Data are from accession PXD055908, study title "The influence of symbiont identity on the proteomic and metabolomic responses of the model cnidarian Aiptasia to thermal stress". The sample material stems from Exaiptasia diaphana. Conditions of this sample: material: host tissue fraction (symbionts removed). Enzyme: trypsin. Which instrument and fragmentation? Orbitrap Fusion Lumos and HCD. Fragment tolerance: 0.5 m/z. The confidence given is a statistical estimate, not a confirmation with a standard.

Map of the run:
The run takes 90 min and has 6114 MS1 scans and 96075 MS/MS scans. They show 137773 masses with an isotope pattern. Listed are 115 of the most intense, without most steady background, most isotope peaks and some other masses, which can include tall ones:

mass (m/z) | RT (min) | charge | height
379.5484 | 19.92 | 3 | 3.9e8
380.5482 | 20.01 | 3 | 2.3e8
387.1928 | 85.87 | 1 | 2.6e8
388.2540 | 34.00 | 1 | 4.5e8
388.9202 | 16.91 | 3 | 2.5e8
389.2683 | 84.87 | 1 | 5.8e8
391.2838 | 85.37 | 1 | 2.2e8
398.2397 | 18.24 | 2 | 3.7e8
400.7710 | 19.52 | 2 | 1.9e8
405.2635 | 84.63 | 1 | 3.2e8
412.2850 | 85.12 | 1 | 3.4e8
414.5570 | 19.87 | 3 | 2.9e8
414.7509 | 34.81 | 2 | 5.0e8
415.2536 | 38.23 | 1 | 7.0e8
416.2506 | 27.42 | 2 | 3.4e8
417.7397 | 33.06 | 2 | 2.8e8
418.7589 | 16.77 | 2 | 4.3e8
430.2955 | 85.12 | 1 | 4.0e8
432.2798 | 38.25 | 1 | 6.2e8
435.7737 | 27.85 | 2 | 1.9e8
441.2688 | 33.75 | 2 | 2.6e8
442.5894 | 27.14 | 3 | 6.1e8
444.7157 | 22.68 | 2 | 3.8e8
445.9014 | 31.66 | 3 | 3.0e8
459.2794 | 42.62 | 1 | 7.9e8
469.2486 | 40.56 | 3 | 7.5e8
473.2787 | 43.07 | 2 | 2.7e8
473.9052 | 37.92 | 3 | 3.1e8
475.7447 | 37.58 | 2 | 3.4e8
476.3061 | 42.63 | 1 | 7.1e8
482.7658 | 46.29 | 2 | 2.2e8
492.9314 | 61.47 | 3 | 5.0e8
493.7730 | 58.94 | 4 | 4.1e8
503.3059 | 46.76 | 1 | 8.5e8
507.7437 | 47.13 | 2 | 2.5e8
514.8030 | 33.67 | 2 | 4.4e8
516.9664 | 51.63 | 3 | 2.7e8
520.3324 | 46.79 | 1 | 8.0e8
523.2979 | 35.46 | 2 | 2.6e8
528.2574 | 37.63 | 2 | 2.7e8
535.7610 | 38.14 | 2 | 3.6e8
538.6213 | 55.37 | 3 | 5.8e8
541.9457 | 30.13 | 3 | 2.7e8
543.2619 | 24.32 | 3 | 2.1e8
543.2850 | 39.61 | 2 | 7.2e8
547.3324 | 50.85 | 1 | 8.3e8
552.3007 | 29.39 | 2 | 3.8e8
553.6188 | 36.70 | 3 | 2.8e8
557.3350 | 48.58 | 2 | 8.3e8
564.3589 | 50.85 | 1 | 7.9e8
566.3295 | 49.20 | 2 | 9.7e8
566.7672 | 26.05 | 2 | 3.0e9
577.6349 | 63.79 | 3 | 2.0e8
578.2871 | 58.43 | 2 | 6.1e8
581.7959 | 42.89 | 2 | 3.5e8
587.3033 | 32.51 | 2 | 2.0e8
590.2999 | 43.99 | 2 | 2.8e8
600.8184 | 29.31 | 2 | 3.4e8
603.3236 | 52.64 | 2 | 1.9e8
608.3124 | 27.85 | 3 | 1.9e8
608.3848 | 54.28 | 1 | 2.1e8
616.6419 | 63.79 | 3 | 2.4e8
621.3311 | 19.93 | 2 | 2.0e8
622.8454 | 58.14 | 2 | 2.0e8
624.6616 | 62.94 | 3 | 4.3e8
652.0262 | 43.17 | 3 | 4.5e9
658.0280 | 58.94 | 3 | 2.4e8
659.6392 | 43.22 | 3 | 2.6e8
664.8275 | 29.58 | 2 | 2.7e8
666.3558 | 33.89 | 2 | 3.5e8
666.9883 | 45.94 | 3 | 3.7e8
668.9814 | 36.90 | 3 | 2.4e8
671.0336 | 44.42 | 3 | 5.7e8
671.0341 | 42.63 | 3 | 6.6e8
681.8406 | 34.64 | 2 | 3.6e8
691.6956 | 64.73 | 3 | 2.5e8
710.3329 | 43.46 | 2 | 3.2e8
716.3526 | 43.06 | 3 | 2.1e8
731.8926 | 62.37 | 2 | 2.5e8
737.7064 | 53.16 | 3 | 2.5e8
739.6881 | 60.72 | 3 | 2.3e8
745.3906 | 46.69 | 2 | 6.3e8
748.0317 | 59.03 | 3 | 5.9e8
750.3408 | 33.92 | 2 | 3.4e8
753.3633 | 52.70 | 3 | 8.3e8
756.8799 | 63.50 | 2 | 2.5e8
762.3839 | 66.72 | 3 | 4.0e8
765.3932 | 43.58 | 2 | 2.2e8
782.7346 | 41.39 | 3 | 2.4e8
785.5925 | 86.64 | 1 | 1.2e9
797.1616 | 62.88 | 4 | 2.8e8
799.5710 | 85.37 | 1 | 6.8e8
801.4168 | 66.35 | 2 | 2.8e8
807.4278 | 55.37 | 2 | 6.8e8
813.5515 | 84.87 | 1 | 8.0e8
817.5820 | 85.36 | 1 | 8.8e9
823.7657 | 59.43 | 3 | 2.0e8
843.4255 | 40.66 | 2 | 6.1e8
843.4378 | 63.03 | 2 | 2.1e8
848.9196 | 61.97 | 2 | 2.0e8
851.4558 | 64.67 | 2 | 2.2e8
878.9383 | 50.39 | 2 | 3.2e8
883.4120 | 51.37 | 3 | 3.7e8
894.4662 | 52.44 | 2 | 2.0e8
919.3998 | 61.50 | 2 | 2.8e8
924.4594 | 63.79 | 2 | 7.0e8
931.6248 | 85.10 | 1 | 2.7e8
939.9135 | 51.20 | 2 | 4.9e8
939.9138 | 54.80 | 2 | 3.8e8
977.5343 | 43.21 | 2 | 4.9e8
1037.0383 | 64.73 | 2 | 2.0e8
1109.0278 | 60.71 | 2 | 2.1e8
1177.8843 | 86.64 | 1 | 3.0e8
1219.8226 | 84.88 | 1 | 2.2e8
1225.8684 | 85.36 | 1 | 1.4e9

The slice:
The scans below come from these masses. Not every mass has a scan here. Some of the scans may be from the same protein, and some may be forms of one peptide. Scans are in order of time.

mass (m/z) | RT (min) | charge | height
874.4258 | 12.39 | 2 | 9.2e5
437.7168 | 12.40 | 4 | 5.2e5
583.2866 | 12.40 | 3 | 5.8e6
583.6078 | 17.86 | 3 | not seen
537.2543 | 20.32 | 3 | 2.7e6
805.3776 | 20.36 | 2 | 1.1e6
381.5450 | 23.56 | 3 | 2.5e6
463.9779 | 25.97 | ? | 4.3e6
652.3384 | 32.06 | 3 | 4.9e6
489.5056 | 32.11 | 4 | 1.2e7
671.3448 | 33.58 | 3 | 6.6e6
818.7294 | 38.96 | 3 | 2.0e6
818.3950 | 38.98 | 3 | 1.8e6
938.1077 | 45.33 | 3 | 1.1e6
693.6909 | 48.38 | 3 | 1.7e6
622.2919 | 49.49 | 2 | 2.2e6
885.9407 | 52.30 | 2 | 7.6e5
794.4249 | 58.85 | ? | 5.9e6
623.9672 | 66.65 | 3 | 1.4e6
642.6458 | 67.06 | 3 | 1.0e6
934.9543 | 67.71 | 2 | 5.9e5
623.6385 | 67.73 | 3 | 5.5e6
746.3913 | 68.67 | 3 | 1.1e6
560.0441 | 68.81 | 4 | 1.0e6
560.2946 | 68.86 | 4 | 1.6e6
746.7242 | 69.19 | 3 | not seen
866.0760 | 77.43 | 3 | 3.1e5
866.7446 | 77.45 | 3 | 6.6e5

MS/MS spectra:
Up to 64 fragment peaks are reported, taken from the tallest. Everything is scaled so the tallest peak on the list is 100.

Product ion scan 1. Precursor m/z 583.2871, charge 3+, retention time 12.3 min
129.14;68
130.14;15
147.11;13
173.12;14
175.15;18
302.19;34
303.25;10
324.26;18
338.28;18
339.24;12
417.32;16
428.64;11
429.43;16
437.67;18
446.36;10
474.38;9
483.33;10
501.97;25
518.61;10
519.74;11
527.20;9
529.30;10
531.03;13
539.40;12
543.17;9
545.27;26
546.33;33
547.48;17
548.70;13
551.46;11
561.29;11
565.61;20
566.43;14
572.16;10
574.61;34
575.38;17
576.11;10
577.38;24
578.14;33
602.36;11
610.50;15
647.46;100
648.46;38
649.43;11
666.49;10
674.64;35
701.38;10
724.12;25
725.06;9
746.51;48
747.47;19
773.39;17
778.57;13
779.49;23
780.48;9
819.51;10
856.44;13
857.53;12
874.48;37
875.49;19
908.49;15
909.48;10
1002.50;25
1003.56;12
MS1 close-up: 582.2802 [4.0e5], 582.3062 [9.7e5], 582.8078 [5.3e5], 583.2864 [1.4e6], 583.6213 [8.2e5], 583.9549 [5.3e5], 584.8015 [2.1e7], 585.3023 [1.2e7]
Possible sequences:
1. DGEVKEDTQVTENKR (99%)
Peak annotations: y5 at 647.46, y6 at 746.51, y5 isotope at 648.46, y7 or b8 at 874.48, y11(2+) at 674.64, b3 at 302.19, y4 at 546.33, b9(2+) at 501.97, b9 at 1002.50, y12(2+) at 724.12, p-H2O(3+) at 577.38, y6 isotope at 747.47, y5(2+) at 324.26, y1 at 175.15, b8(2+) or y7(2+) at 437.67, b7 at 773.39, y3 at 417.32, y10(2+) at 610.50, b2 at 173.12, b14-H2O(2+) at 778.57, b9 isotope at 1003.56, b10(2+) at 551.46, y2 at 303.25, b5 at 529.30, b12(2+) at 666.49

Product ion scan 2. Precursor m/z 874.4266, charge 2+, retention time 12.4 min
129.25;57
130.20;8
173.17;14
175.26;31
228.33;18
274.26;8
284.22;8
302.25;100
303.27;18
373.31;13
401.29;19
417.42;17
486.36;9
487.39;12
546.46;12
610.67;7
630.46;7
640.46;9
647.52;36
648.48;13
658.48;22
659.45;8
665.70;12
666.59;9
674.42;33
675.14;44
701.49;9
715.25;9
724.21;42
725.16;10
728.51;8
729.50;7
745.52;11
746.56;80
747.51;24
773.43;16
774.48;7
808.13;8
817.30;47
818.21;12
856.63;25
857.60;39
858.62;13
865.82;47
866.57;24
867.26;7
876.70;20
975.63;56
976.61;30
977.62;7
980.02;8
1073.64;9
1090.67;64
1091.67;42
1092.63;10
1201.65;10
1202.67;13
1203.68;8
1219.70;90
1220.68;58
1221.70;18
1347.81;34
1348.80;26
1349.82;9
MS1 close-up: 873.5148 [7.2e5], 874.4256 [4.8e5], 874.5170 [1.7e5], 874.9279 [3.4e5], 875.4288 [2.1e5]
The same neutral mass as scan 1, in a different charge state and at about the same time. Recurring here: that scan's y1, y3, y4, y5, y6, y10(2+), y11(2+) and y12(2+).
Possible sequences:
1. DGEVKEDTQVTENKR (99%)
Peak annotations: b3 at 302.25, y10 at 1219.70, y6 at 746.56, y9 at 1090.67, y10 isotope at 1220.68, y8 at 975.63, y14(2+) at 817.30, p-H2O(2+) at 865.82, y12(2+) at 724.21, y9 isotope at 1091.67, y5 at 647.52, y11 at 1347.81, y11(2+) at 674.42, y1 at 175.26, y8 isotope at 976.61, y11 isotope at 1348.80, y7-H2O at 856.63, y6 isotope at 747.51, b6 at 658.48, b4 at 401.29, y3 at 417.42, b7 at 773.43, b2 at 173.17, y5 isotope at 648.48, a4 at 373.31, b11 at 1202.67, y4 at 546.46, y10-H2O at 1201.65, b6-H2O at 640.46, y9-NH3 or a10 at 1073.64, y6-H2O at 728.51, b3-H2O at 284.22, a3 at 274.26, y14-H2O(2+) at 808.13, b11 isotope at 1203.68, b6 isotope at 659.45, b7 isotope at 774.48, y10(2+) at 610.67

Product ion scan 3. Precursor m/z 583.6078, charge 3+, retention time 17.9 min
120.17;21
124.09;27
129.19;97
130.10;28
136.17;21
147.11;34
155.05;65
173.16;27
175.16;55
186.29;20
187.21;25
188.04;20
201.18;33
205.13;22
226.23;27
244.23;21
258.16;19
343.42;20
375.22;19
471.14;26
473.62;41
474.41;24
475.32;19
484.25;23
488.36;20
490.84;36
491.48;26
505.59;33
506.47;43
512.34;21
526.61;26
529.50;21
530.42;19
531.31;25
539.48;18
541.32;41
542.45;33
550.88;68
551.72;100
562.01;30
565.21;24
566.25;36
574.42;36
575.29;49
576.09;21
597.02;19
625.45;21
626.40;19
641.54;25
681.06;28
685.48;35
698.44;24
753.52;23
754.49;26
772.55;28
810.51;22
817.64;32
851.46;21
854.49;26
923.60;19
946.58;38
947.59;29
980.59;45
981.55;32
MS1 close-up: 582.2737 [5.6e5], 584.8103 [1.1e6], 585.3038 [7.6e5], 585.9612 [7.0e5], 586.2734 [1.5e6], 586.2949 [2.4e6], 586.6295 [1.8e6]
Possible sequences:
1. GM[+15.9949]FDAETPEGGVTHKR isolated at M+1 (90%)
Peak annotations: y1 at 175.16, y9 at 980.59, y4 at 541.32, y9(2+) at 490.84, y9 isotope at 981.55, y14(2+) at 772.55, y7 at 754.49, b10(2+) at 526.61, y12(2+) at 641.54, b2 at 205.13, imm F at 120.17

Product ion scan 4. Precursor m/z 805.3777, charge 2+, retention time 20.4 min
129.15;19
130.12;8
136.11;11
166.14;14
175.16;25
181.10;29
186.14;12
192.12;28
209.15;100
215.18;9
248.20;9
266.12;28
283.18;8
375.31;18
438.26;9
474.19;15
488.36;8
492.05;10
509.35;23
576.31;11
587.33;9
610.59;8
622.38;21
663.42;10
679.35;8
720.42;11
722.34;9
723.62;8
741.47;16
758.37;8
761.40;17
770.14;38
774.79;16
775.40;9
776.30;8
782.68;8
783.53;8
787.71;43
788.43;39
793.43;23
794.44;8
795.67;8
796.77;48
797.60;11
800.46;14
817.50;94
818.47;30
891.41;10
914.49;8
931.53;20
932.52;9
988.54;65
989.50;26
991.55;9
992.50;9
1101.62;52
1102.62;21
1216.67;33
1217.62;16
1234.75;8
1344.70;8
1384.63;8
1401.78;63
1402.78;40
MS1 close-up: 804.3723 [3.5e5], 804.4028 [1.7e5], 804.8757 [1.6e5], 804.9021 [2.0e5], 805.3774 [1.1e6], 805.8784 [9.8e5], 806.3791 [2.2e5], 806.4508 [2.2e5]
Possible sequences:
1. AHGQDLGNPGSC[+57.0215]LQR (99%)
Peak annotations: b2 at 209.15, y7 at 817.50, y9 at 988.54, y13 at 1401.78, y10 at 1101.62, p-H2O(2+) at 796.77, y13 isotope at 1402.78, y14(2+) at 770.14, y11 at 1216.67, y7 isotope at 818.47, a2 at 181.10, b3 at 266.12, y9 isotope at 989.50, y1 at 175.16, b5 at 509.35, b8 at 793.43, y10 isotope at 1102.62, b6 at 622.38, y8 at 931.53, y11 isotope at 1217.62, y7-NH3 at 800.46, y6 at 720.42, y4 at 576.31, y5 at 663.42, b3-H2O at 248.20, y8 isotope at 932.52, b8-H2O at 775.40, y8-NH3 at 914.49, b8 isotope at 794.44, b7 at 679.35, y12 at 1344.70, y13-NH3 at 1384.63

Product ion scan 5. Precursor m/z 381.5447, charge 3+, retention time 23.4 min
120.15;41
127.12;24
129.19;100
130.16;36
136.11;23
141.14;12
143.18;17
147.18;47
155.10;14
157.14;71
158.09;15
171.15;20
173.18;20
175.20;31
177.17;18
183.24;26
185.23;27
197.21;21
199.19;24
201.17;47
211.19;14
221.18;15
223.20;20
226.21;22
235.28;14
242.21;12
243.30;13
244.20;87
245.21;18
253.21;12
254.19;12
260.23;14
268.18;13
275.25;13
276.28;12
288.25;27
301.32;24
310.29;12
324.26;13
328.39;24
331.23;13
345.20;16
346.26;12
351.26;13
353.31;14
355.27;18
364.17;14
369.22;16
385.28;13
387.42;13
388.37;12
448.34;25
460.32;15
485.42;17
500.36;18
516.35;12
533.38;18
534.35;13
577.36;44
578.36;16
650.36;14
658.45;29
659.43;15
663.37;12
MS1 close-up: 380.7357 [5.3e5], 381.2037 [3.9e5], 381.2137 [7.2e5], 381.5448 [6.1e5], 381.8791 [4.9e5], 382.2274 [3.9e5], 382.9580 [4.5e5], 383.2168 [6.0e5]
Possible sequences: no confident match

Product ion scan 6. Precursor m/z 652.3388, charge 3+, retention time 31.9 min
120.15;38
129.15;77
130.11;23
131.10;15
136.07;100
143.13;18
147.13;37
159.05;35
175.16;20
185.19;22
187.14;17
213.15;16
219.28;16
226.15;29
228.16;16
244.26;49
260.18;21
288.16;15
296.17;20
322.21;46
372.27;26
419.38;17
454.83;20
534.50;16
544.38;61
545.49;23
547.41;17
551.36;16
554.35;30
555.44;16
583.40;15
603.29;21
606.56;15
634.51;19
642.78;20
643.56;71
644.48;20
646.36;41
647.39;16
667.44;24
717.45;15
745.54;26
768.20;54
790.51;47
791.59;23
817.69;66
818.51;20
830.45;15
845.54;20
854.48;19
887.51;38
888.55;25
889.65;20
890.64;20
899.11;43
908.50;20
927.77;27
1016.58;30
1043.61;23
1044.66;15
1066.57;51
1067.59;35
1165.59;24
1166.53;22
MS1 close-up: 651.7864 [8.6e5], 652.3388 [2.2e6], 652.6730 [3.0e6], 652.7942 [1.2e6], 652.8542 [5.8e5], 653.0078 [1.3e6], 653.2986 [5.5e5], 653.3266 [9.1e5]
Possible sequences:
1. TGYVYRNPDVFVGDKPK (99%)
Peak annotations: imm Y at 136.07, y1-H2O at 129.15, y6 at 643.56, y14(2+) at 817.69, y5 at 544.38, y13(2+) at 768.20, b9 at 1066.57, y2 at 244.26, y7 at 790.51, b3 at 322.21, y15(2+) at 899.11, p-H2O(3+) at 646.36, imm F at 120.15, y1 at 147.13, b2 at 159.05, b9 isotope at 1067.59, y16(2+) at 927.77, y3 at 372.27, b10 at 1165.59, y7 isotope at 791.59, y5 isotope at 545.49, b10 isotope at 1166.53, y6 isotope at 644.48, b7 at 854.48, y10(2+) at 551.36, b10(2+) at 583.40

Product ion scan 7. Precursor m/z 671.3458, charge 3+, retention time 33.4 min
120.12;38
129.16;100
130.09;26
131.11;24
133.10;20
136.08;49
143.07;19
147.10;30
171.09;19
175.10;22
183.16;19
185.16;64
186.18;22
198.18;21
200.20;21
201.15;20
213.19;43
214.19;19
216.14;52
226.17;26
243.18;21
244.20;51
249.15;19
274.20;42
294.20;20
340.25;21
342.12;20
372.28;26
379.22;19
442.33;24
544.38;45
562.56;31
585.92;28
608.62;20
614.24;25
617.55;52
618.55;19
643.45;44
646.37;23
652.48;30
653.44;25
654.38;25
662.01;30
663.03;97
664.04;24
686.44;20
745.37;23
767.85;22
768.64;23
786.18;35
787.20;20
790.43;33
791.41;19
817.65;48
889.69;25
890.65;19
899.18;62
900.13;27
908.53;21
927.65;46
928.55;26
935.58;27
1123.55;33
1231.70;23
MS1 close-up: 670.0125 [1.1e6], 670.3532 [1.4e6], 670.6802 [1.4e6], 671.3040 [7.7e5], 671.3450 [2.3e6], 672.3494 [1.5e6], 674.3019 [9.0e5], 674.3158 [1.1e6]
Relative to scan 6, the neutral mass is about 57.02 Da heavier. The peaks in common include scan 6's y3, y5, y6, y7, y13(2+), y14(2+), y15(2+) and y16(2+). Moved by the same mass: scan 6's b2 to 216.14, b3 to 379.22, b9 to 1123.55.
Possible sequences:
1. [+57.0215]-TGYVYRNPDVFVGDKPK (85%)
Peak annotations: y1-H2O at 129.16, y15(2+) at 899.18, b2 at 216.14, y2 at 244.20, imm Y at 136.08, y14(2+) at 817.65, y16(2+) at 927.65, y5 at 544.38, y6 at 643.45, imm F at 120.12, y7 at 790.43, b9 at 1123.55, b9(2+) at 562.56, y1 at 147.10, y3 at 372.28, y2-H2O at 226.17, y8 at 889.69, y13(2+) at 767.85, b2-H2O at 198.18, y11(2+) at 608.62, y12(2+) at 686.44, b3 at 379.22, y7 isotope at 791.41

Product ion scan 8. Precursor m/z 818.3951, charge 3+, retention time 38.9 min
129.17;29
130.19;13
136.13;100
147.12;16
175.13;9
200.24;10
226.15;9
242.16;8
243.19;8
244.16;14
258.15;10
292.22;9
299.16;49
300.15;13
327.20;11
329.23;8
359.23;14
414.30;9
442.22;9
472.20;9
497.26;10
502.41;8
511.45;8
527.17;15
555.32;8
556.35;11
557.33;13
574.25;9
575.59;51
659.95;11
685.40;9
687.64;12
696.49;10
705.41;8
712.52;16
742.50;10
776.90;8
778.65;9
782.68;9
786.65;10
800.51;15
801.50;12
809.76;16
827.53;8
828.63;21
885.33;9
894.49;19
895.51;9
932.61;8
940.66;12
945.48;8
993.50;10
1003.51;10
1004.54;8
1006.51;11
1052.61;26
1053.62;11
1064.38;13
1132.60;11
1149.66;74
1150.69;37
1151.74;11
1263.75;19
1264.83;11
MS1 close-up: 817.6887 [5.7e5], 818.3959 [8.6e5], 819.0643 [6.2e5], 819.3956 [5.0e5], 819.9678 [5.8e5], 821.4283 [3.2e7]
Possible sequences:
1. YYDDQLTYQNPPQDRPQLAK (99%)
Peak annotations: imm Y at 136.13, y10 at 1149.66, y10(2+) at 575.59, a2 at 299.16, y10 isotope at 1150.69, y1-H2O at 129.17, y9 at 1052.61, y14(2+) at 828.63, y11 at 1263.75, y1 at 147.12, y6 at 712.52, y18(2+) at 1064.38, b4 at 557.33, b2 at 327.20, y9 isotope at 1053.62, y5 at 556.35, y17(2+) at 1006.51, y11 isotope at 1264.83, y12(2+) at 696.49, y7(2+) or a3 at 414.30, y15(2+) at 885.33, b3 at 442.22, b5 at 685.40, y7 at 827.53

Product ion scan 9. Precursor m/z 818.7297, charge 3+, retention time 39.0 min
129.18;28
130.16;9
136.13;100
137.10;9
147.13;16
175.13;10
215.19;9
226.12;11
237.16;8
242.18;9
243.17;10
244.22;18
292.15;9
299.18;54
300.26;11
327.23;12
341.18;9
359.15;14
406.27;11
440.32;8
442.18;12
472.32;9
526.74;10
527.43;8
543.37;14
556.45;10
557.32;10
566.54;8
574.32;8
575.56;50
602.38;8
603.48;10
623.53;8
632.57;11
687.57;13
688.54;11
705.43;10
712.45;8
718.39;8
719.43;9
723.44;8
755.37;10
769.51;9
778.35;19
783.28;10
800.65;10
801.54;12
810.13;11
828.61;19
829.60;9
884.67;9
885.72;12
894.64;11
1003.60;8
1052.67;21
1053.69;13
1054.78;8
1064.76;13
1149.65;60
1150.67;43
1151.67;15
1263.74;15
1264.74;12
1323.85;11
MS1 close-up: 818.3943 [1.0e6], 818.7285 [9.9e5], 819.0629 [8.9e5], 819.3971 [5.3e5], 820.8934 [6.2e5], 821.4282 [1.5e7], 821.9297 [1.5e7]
Possible sequences:
1. YYDDQLTYQNPPQDRPQLAK isolated at M+1 (98%)
Peak annotations: imm Y at 136.13, y10 at 1149.65, a2 at 299.18, y10(2+) at 575.56, y10 isotope at 1150.67, y1-H2O at 129.18, y9 at 1052.67, y14(2+) at 828.61, y1 at 147.13, y11 at 1263.74, y9 isotope at 1053.69, y12-H2O(2+) at 687.57, b2 at 327.23, y11 isotope at 1264.74, b3 at 442.18, y11(2+) at 632.57, y5 at 556.45, y11-H2O(2+) at 623.53, y6 at 712.45, y10-H2O(2+) at 566.54

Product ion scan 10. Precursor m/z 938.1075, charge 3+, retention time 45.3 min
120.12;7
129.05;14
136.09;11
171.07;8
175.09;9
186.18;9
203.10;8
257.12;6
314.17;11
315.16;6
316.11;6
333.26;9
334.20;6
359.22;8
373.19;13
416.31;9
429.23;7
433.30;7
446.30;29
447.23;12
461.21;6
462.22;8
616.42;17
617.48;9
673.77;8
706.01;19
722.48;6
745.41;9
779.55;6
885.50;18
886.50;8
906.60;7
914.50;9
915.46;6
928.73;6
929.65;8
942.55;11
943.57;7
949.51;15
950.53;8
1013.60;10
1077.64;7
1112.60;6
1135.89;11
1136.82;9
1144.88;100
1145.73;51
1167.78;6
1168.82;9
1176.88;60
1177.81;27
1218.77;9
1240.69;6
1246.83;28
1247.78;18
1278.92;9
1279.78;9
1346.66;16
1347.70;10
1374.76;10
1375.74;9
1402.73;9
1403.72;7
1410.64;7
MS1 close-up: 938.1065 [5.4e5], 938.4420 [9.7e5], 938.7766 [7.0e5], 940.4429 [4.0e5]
Possible sequences:
1. GAQGFP[+15.9949]GLRGPQGYP[+15.9949]GYQGM[+15.9949]EGLP[+15.9949]GTR (60%)
Peak annotations: y22(2+) at 1176.88, y4 at 446.30, y13(2+) at 706.01, y6 at 616.42, y9 at 949.51, b2 at 129.05, y7(2+) or b8(2+) at 373.19, imm Y at 136.09, b4 at 314.17, y24(2+) at 1278.92, y3 at 333.26, y1 at 175.09, y7 at 745.41, b14 at 1402.73, y9 isotope at 950.53, b14 isotope at 1403.72, a5 at 433.30, y13 at 1410.64, y4-NH3 at 429.23, imm F at 120.12, y10 at 1077.64, b5 at 461.21, y22-H2O(2+) at 1167.78, y17(2+) at 928.73, b3 at 257.12

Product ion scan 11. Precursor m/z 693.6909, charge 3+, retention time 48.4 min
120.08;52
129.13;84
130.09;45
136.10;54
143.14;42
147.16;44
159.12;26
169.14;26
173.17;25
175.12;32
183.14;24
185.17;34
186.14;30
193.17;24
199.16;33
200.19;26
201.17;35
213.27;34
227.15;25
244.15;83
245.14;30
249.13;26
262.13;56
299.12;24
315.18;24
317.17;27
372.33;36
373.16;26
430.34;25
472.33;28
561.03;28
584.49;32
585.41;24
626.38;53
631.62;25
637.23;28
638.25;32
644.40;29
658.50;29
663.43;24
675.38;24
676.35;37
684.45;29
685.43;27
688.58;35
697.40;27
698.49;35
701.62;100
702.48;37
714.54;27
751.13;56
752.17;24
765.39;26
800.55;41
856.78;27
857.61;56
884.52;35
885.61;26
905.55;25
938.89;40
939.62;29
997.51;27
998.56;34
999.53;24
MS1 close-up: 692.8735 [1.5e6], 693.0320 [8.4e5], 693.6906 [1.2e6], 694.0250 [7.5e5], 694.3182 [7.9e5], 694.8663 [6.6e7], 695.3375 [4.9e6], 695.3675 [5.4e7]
Possible sequences:
1. GQKGSEGPSGIGRPGPQGDIGK (90%)
Peak annotations: y1-H2O at 129.13, y1 at 147.16, b11 at 998.56, b7 at 644.40, y5-NH3 at 472.33, y7 at 714.54, y7-NH3 at 697.40, y3 at 317.17, y3(2+) at 159.12, b2-NH3 at 169.14, y3-H2O at 299.12, b11 isotope at 999.53

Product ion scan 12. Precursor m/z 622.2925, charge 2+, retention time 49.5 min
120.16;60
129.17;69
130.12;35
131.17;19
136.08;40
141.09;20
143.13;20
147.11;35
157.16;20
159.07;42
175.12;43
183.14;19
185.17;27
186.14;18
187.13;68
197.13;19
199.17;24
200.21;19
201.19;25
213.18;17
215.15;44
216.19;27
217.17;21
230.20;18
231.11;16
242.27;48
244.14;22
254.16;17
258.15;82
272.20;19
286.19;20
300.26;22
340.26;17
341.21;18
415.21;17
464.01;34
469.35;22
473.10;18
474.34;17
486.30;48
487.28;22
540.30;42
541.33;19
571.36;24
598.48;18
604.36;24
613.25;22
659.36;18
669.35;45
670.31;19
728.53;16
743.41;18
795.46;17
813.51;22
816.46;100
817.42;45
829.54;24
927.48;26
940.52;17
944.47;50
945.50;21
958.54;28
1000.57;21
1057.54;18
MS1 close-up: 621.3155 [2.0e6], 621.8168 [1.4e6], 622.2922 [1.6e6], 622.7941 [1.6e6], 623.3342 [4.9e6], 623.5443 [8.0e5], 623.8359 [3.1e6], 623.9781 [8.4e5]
Possible sequences:
1. GELQFEAYMR (99%)
Peak annotations: y6 at 816.46, b2 at 187.13, imm F at 120.16, y7 at 944.47, y6 isotope at 817.42, y5 at 669.35, y1 at 175.12, a2 at 159.07, y4 at 540.30, imm Y at 136.08, y7-NH3 at 927.48, y3 at 469.35, p-H2O(2+) at 613.25, b3 at 300.26, y7 isotope at 945.50, y1-H2O at 157.16, y5 isotope at 670.31, y4 isotope at 541.33, a3 at 272.20, y8 at 1057.54

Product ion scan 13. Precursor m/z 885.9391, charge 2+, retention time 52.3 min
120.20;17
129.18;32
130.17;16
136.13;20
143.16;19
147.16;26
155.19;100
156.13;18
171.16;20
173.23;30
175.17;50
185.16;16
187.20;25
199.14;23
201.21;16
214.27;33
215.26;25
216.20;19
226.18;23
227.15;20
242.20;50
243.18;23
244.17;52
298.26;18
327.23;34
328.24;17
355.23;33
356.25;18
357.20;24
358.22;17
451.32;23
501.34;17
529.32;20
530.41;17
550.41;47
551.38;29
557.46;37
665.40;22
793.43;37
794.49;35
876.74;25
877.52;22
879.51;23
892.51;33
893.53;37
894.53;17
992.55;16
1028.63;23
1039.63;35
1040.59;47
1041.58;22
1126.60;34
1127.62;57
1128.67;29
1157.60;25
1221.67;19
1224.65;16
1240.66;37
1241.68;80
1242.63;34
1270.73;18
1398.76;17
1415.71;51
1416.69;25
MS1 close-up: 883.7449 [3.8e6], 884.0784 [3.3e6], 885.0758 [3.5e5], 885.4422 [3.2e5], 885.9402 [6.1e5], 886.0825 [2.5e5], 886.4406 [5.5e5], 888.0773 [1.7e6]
Possible sequences:
1. DQEGALEDINEPVTIK (90%)
Peak annotations: b2 at 244.17, y2-H2O at 242.20, y5 at 557.46, b3-H2O at 355.23, y1-H2O at 129.18, y1 at 147.16, p-H2O(2+) at 876.74, y10 at 1157.60, b2-H2O at 226.18, y9 at 1028.63, y11 at 1270.73, y13 at 1398.76, b5 at 501.34

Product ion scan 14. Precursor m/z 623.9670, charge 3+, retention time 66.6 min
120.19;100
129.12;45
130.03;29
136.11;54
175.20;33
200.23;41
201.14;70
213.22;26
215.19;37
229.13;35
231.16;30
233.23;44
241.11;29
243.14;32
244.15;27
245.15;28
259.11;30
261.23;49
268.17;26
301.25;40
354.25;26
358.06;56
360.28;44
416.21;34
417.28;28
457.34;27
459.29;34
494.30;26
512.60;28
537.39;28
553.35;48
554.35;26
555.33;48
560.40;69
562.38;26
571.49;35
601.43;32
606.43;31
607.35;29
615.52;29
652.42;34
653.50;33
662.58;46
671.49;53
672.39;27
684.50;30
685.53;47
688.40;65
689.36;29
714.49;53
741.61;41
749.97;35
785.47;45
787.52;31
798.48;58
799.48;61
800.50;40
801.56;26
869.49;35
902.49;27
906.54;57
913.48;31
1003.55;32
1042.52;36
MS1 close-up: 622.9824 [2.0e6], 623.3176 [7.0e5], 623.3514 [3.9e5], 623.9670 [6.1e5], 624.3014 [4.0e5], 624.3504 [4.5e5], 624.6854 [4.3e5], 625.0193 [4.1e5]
Possible sequences:
1. EELEDIVENFVHN[+0.9840]GPK (98%)
Peak annotations: imm F at 120.19, y7 at 799.48, y5 at 553.35, y12(2+) at 685.53, y1-H2O at 129.12, b13(2+) at 785.47, y3 at 301.25, y7 isotope at 800.50, y9 at 1042.52, y10(2+) at 571.49, y13(2+) at 749.97, y4 at 416.21, y6 at 652.42, y8 at 913.48, a2 at 231.16, b2 at 259.11, b2-H2O at 241.11, y8(2+) or y12(3+) at 457.34, y10-H2O(2+) at 562.38, b3-H2O at 354.25

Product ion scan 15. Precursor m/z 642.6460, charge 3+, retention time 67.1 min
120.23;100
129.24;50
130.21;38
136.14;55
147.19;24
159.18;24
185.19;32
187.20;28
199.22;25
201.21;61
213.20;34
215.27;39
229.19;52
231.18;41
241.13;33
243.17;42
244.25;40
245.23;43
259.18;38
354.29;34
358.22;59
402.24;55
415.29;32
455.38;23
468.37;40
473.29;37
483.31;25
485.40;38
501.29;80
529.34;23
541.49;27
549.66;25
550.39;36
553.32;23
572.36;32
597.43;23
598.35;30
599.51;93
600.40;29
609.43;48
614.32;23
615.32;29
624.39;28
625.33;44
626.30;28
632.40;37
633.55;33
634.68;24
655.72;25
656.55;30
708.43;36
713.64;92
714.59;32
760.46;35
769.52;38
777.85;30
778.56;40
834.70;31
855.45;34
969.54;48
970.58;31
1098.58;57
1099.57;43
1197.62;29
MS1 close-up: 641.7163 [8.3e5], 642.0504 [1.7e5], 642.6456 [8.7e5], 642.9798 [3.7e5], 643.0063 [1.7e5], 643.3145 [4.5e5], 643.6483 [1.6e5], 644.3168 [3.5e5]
Compared with scan 14, the neutral mass is about 56.04 Da heavier. Recurring here: scan 14's b2. Shifted by that mass: that scan's y5 to 609.43, y6 to 708.43, y7 to 855.45, y8 to 969.54, y9 to 1098.58.
Possible sequences:
1. EELEDIVENFVH[+57.0215]NGPK (70%)
Peak annotations: imm F at 120.23, y10(2+) at 599.51, y12(2+) at 713.64, b4 at 501.29, y9 at 1098.58, y8 at 969.54, y5 at 609.43, y9 isotope at 1099.57, a2 at 231.18, y2 at 244.25, y8(2+) at 485.40, b2 at 259.18, y6 at 708.43, y7 at 855.45, b2-H2O at 241.13, y4 at 415.29, y14(2+) at 834.70, y8 isotope at 970.58, y13(2+) at 777.85, y10 at 1197.62, y9(2+) at 549.66, b4-H2O at 483.31, y11(2+) at 655.72, y1 at 147.19

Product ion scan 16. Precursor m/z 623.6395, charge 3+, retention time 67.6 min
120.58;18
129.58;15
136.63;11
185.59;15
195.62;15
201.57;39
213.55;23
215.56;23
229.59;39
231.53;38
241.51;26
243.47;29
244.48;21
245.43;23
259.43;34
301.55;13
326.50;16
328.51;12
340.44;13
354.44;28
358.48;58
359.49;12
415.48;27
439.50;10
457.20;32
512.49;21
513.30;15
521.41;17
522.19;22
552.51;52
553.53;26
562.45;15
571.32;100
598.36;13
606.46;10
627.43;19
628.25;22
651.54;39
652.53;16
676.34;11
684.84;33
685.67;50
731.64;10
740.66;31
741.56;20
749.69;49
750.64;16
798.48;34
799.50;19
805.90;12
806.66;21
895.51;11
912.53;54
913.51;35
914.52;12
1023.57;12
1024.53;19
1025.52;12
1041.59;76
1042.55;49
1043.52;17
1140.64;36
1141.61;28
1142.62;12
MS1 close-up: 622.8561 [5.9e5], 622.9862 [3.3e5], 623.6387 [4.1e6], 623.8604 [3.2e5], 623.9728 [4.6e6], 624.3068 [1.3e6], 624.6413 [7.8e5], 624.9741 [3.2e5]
Compared with scan 14, this peptide measures about 0.98 Da lighter. Shared peaks include scan 14's b2, y3 and y13(2+).
Possible sequences:
1. EELEDIVENFVHNGPK (99%)
Peak annotations: y9 at 1041.59, y8 at 912.53, y5 at 552.51, y13(2+) at 749.69, y9 isotope at 1042.55, y6 at 651.54, y10 at 1140.64, y8 isotope at 913.51, b2 at 259.43, y7 at 798.48, y12(2+) at 684.84, y8(2+) or y12(3+) at 457.20, y10 isotope at 1141.61, y4 at 415.48, y9-H2O(2+) at 512.49, y7 isotope at 799.50, y11(2+) at 627.43, y9(2+) at 521.41, y6(2+) at 326.50, y6 isotope at 652.53, b5-H2O at 598.36, y3 at 301.55, y14(2+) at 805.90

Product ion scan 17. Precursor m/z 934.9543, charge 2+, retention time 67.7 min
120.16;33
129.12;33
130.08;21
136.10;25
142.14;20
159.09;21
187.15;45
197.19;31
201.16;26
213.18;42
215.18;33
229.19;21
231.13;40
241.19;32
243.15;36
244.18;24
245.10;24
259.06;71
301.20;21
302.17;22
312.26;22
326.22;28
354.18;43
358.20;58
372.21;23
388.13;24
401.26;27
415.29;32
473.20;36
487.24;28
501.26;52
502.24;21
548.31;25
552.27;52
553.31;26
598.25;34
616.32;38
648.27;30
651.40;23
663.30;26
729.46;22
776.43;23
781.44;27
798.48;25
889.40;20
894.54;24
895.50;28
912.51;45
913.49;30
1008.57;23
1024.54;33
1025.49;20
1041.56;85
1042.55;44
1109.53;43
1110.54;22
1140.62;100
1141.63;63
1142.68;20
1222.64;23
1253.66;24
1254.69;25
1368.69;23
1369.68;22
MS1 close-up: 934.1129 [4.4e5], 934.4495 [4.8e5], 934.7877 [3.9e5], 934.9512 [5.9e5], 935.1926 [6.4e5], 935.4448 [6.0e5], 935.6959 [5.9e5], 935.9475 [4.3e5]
The same neutral mass as scan 16, at another charge and at about the same time. The peaks in common include that scan's y3, y4, y5, y6, y7, y8, y9 and y10.
Possible sequences:
1. EELEDIVENFVHNGPK (99%)
Peak annotations: y10 at 1140.62, y9 at 1041.56, b2 at 259.06, y10 isotope at 1141.63, y5 at 552.27, b4 at 501.26, y8 at 912.51, y9 isotope at 1042.55, b3-H2O at 354.18, a2 at 231.13, b5 at 616.32, b5-H2O at 598.25, y1-H2O at 129.12, imm F at 120.16, b2-H2O at 241.19, y4 at 415.29, y8 isotope at 913.49, y8-NH3 at 895.50, y7-NH3 at 781.44, y5 isotope at 553.31, y7 at 798.48, y2 at 244.18, y8-H2O at 894.54, y11 at 1253.66, b3 at 372.21, y6 at 651.40, y12 at 1368.69, y12 isotope at 1369.68, b6 at 729.46, b4 isotope at 502.24, y3 at 301.20

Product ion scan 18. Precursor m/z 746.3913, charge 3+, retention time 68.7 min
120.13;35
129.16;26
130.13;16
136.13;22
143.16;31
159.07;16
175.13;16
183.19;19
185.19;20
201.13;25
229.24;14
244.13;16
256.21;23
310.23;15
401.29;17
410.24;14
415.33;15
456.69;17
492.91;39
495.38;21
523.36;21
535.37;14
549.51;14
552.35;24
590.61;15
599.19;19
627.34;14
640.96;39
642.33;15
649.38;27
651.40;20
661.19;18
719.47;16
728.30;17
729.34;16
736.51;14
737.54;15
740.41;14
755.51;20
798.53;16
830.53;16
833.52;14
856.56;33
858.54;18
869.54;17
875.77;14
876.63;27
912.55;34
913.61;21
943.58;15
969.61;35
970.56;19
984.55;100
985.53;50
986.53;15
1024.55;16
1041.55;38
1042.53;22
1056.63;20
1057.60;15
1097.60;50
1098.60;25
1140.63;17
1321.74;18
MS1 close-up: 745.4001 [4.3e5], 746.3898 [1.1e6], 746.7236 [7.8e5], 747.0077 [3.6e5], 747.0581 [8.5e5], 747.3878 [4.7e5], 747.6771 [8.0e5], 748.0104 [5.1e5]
Relative to scan 16, this peptide measures about 368.26 Da heavier. The peaks in common include that scan's y4, y5, y6, y7, y8, y9 and y10.
Possible sequences:
1. VLREELEDIVENFVHNGPK (99%)
Peak annotations: b8 at 984.55, b8 isotope at 985.53, b9 at 1097.60, b8(2+) at 492.91, y9 at 1041.55, imm F at 120.13, y8 at 912.55, y1-H2O at 129.16, b9 isotope at 1098.60, y5 at 552.35, y9 isotope at 1042.53, y8 isotope at 913.61, a2 or b3(2+) at 185.19, y6 at 651.40, b10(2+) at 599.19, y10 at 1140.63, b7 at 869.54, y7 at 798.53, y9-NH3 at 1024.55, y2 at 244.13, y4 at 415.33, b5 or y11(2+) at 627.34, b9(2+) at 549.51

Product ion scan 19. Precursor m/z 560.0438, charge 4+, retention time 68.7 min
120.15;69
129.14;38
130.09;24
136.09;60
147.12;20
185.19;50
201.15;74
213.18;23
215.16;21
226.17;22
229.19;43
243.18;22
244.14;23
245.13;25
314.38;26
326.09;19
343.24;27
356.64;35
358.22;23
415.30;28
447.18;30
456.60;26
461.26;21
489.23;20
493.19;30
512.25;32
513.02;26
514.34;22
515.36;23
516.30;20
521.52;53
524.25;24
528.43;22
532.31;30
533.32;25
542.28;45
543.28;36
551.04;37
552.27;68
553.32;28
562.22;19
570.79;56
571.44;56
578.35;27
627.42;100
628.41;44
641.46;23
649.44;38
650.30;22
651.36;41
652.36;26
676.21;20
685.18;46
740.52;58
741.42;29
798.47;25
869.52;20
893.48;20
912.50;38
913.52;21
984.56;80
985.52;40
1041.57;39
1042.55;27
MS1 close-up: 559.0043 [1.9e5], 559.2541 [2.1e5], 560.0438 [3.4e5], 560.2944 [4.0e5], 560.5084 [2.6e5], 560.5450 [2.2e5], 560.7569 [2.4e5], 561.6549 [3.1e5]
Same neutral mass as scan 18, in a different charge state and at about the same time. The peaks in common include scan 18's b8, y2, y4, y5, y6, y7, y8 and y9.
Possible sequences:
1. VLREELEDIVENFVHNGPK (99%)
Peak annotations: b5 or y11(2+) at 627.42, b8 at 984.56, imm F at 120.15, y5 at 552.27, b6 at 740.52, y10(2+) at 570.79, y9(2+) at 521.52, a2 or b3(2+) at 185.19, y12(2+) at 685.18, y6 at 651.36, b8 isotope at 985.52, y9 at 1041.57, y8 at 912.50, y1-H2O at 129.14, b6 isotope at 741.42, y4 at 415.30, y5 isotope at 553.32, y9 isotope at 1042.55, b5(2+) at 314.38, y7 at 798.47, b2 at 213.18, y2 at 244.14, y2-H2O at 226.17, y8 isotope at 913.52, y1 at 147.12, b7 at 869.52

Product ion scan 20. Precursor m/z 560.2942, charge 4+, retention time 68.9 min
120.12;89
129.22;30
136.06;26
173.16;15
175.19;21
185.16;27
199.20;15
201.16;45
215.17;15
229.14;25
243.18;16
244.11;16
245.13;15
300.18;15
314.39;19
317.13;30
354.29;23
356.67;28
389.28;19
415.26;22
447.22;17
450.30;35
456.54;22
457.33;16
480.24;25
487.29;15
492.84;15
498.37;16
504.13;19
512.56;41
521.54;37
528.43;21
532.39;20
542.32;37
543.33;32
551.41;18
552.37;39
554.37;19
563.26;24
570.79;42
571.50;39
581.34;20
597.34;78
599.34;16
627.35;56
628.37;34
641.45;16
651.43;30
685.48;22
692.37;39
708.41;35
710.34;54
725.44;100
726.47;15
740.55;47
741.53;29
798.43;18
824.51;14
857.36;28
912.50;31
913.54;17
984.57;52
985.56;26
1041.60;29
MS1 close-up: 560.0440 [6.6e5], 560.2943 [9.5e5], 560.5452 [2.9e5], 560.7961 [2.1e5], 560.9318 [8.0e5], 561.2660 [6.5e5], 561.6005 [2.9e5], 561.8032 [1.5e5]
Possible sequences:
1. VLREELEDIVENFVHNGPK isolated at M+1 (99%)
Peak annotations: imm F at 120.12, y11(2+) or b5 at 627.35, b8 at 984.57, b6 at 740.55, y10(2+) at 570.79, y5 at 552.37, y9(2+) at 521.54, y8 at 912.50, y1-H2O at 129.22, y6 at 651.43, b6 isotope at 741.53, y9 at 1041.60, b3(2+) or a2 at 185.16, b8 isotope at 985.56, y4 at 415.26, b5(2+) at 314.39, y7 at 798.43, y8 isotope at 913.54, b4 at 498.37, y2 at 244.11, b8(2+) at 492.84

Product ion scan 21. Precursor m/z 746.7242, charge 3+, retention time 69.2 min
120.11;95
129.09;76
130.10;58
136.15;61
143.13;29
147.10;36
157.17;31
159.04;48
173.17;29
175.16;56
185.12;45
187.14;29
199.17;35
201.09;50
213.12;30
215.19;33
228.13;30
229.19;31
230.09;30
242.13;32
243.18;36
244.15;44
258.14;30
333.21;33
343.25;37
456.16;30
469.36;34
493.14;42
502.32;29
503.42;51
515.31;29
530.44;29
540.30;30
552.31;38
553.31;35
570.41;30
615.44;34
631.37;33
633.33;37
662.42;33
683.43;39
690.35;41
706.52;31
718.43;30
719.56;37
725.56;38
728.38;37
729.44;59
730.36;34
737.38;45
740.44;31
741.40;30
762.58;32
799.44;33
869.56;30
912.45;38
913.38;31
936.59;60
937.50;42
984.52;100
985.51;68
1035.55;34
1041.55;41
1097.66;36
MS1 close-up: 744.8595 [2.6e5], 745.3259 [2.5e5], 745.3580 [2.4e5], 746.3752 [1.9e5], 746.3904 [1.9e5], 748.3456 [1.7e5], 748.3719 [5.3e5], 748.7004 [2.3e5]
Possible sequences:
1. VLREELEDIVENFVHNGPK isolated at M+1 (99%)
Peak annotations: b8 at 984.52, imm F at 120.11, y1-H2O at 129.09, b8 isotope at 985.51, a2 or b3(2+) at 185.12, y2 at 244.15, y9 at 1041.55, y8 at 912.45, y5 at 552.31, y6-H2O at 633.33, b9 at 1097.66, y1 at 147.10, b2 at 213.12, b7 at 869.56, b9-H2O(2+) at 540.30

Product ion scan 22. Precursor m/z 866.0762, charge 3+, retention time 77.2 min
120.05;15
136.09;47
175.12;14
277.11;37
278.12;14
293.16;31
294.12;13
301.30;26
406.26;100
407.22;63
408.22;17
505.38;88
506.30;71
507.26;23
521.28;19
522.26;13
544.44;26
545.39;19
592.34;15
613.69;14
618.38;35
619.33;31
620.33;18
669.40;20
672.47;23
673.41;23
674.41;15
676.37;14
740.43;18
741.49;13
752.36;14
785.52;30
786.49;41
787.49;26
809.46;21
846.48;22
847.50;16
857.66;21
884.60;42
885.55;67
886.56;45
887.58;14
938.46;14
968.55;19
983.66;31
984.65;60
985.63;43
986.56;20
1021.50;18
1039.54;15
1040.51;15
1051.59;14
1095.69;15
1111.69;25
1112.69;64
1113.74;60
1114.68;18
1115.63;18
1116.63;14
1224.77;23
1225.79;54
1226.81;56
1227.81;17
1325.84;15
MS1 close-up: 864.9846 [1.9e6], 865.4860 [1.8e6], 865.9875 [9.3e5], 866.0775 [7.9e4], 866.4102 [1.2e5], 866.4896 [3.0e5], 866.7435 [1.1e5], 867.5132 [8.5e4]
Possible sequences:
1. NHGIVAC[+57.0215]GETIEEAFDLAFM[+15.9949]TVR (99%)
Peak annotations: b20(2+) at 1111.69, b8 at 809.46, y5 at 669.40, b5 at 521.28, y8 at 968.55, b10-H2O at 1021.50, y9 at 1115.63, y6 at 740.43, b10 at 1039.54, b6 at 592.34, imm F at 120.05, b7 at 752.36, y9 isotope at 1116.63, b9 at 938.46, y1 at 175.12

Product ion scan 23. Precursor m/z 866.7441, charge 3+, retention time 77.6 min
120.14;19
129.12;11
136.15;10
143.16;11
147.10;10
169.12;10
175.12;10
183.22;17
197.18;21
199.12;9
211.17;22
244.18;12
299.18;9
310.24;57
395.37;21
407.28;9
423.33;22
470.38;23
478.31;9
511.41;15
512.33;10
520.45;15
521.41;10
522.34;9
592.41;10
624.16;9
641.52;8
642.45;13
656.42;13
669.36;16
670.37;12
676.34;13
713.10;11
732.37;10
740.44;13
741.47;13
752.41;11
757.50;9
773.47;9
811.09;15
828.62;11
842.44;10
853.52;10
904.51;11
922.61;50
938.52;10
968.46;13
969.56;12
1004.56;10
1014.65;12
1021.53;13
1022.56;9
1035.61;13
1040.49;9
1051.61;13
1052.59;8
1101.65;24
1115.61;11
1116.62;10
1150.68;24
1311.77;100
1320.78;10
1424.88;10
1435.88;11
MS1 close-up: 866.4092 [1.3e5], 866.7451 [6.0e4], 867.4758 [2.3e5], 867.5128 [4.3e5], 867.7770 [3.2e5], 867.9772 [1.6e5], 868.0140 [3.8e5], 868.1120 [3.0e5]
Possible sequences:
1. NHGIVAC[+57.0215]GETIEEAFDLAFM[+15.9949]TVR isolated at M+2 (99%)
Peak annotations: y16(2+) at 922.61, imm F at 120.14, y5 at 669.36, b10(2+) at 520.45, y6 at 740.44, b10-H2O at 1021.53, y8 at 968.46, y9 at 1115.61, b7 at 752.41, y1 at 175.12, b14-H2O(2+) at 732.37, b9 at 938.52, b6 at 592.41, y7 at 853.52, y9 isotope at 1116.62, b10-H2O isotope at 1022.56, b12(2+) at 641.52

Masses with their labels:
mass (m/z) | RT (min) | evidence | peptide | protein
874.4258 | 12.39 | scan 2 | DGEVKEDTQVTENKR | Class II aldolase/adducin N-terminal domain-containing protein (A0A913WXE9)
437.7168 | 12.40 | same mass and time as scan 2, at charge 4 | DGEVKEDTQVTENKR | Class II aldolase/adducin N-terminal domain-containing protein (A0A913WXE9)
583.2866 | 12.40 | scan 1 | DGEVKEDTQVTENKR | Class II aldolase/adducin N-terminal domain-containing protein (A0A913WXE9)
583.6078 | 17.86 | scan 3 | GM[+15.9949]FDAETPEGGVTHKR isolated at M+1 | Class II aldolase/adducin N-terminal domain-containing protein (A0A913WXE9)
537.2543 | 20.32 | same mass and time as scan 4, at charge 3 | AHGQDLGNPGSC[+57.0215]LQR | Collagen IV NC1 domain-containing protein (A0A913YTV5)
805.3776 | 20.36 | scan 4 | AHGQDLGNPGSC[+57.0215]LQR | Collagen IV NC1 domain-containing protein (A0A913YTV5)
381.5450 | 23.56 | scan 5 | no label | -
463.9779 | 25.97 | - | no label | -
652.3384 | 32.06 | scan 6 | TGYVYRNPDVFVGDKPK | Class II aldolase/adducin N-terminal domain-containing protein (A0A913WXE9)
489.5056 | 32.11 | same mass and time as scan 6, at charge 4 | TGYVYRNPDVFVGDKPK | Class II aldolase/adducin N-terminal domain-containing protein (A0A913WXE9)
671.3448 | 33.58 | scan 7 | [+57.0215]-TGYVYRNPDVFVGDKPK | Class II aldolase/adducin N-terminal domain-containing protein (A0A913WXE9)
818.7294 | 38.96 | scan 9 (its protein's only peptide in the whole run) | YYDDQLTYQNPPQDRPQLAK isolated at M+1 | PET domain-containing protein (A0A913WR95) (rests on one peptide)
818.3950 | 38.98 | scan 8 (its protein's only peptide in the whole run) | YYDDQLTYQNPPQDRPQLAK | PET domain-containing protein (A0A913WR95) (rests on one peptide)
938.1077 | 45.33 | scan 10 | GAQGFP[+15.9949]GLRGPQGYP[+15.9949]GYQGM[+15.9949]EGLP[+15.9949]GTR (uncertain) | Collagen IV NC1 domain-containing protein (A0A913YTV5), if the peptide is right
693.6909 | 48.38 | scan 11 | GQKGSEGPSGIGRPGPQGDIGK | Collagen IV NC1 domain-containing protein (A0A913YTV5)
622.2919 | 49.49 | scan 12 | GELQFEAYMR | Class II aldolase/adducin N-terminal domain-containing protein (A0A913WXE9)
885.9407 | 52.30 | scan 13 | DQEGALEDINEPVTIK | Class II aldolase/adducin N-terminal domain-containing protein (A0A913WXE9)
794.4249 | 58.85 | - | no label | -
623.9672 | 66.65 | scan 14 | EELEDIVENFVHN[+0.9840]GPK | Class II aldolase/adducin N-terminal domain-containing protein (A0A913WXE9)
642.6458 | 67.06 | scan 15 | EELEDIVENFVH[+57.0215]NGPK (uncertain) | Class II aldolase/adducin N-terminal domain-containing protein (A0A913WXE9), if the peptide is right
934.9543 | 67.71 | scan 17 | EELEDIVENFVHNGPK | Class II aldolase/adducin N-terminal domain-containing protein (A0A913WXE9)
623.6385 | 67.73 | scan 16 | EELEDIVENFVHNGPK | Class II aldolase/adducin N-terminal domain-containing protein (A0A913WXE9)
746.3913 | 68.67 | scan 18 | VLREELEDIVENFVHNGPK | Class II aldolase/adducin N-terminal domain-containing protein (A0A913WXE9)
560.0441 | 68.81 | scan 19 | VLREELEDIVENFVHNGPK | Class II aldolase/adducin N-terminal domain-containing protein (A0A913WXE9)
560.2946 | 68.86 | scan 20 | VLREELEDIVENFVHNGPK isolated at M+1 | Class II aldolase/adducin N-terminal domain-containing protein (A0A913WXE9)
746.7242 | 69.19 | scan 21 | VLREELEDIVENFVHNGPK isolated at M+1 | Class II aldolase/adducin N-terminal domain-containing protein (A0A913WXE9)
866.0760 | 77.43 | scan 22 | NHGIVAC[+57.0215]GETIEEAFDLAFM[+15.9949]TVR | Class II aldolase/adducin N-terminal domain-containing protein (A0A913WXE9)
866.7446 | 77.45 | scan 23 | NHGIVAC[+57.0215]GETIEEAFDLAFM[+15.9949]TVR isolated at M+2 | Class II aldolase/adducin N-terminal domain-containing protein (A0A913WXE9)

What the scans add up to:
- Scans 1, 2, 3, 6, 7, 12, 13, 14, 16, 17, 18, 19, 20, 21, 22 and 23: 8 peptides of Class II aldolase/adducin N-terminal domain-containing protein (A0A913WXE9). These scans cover residues 54-72, 274-296, 342-351, 360-376, 434-449, 484-499 and 515-529 of its 614 residues. Scan 15 may belong here too.
- Scans 4 and 11: 2 peptides of Collagen IV NC1 domain-containing protein (A0A913YTV5). These scans cover residues 355-376 and 1544-1558 of its 1742 residues. Scan 10 may belong here too.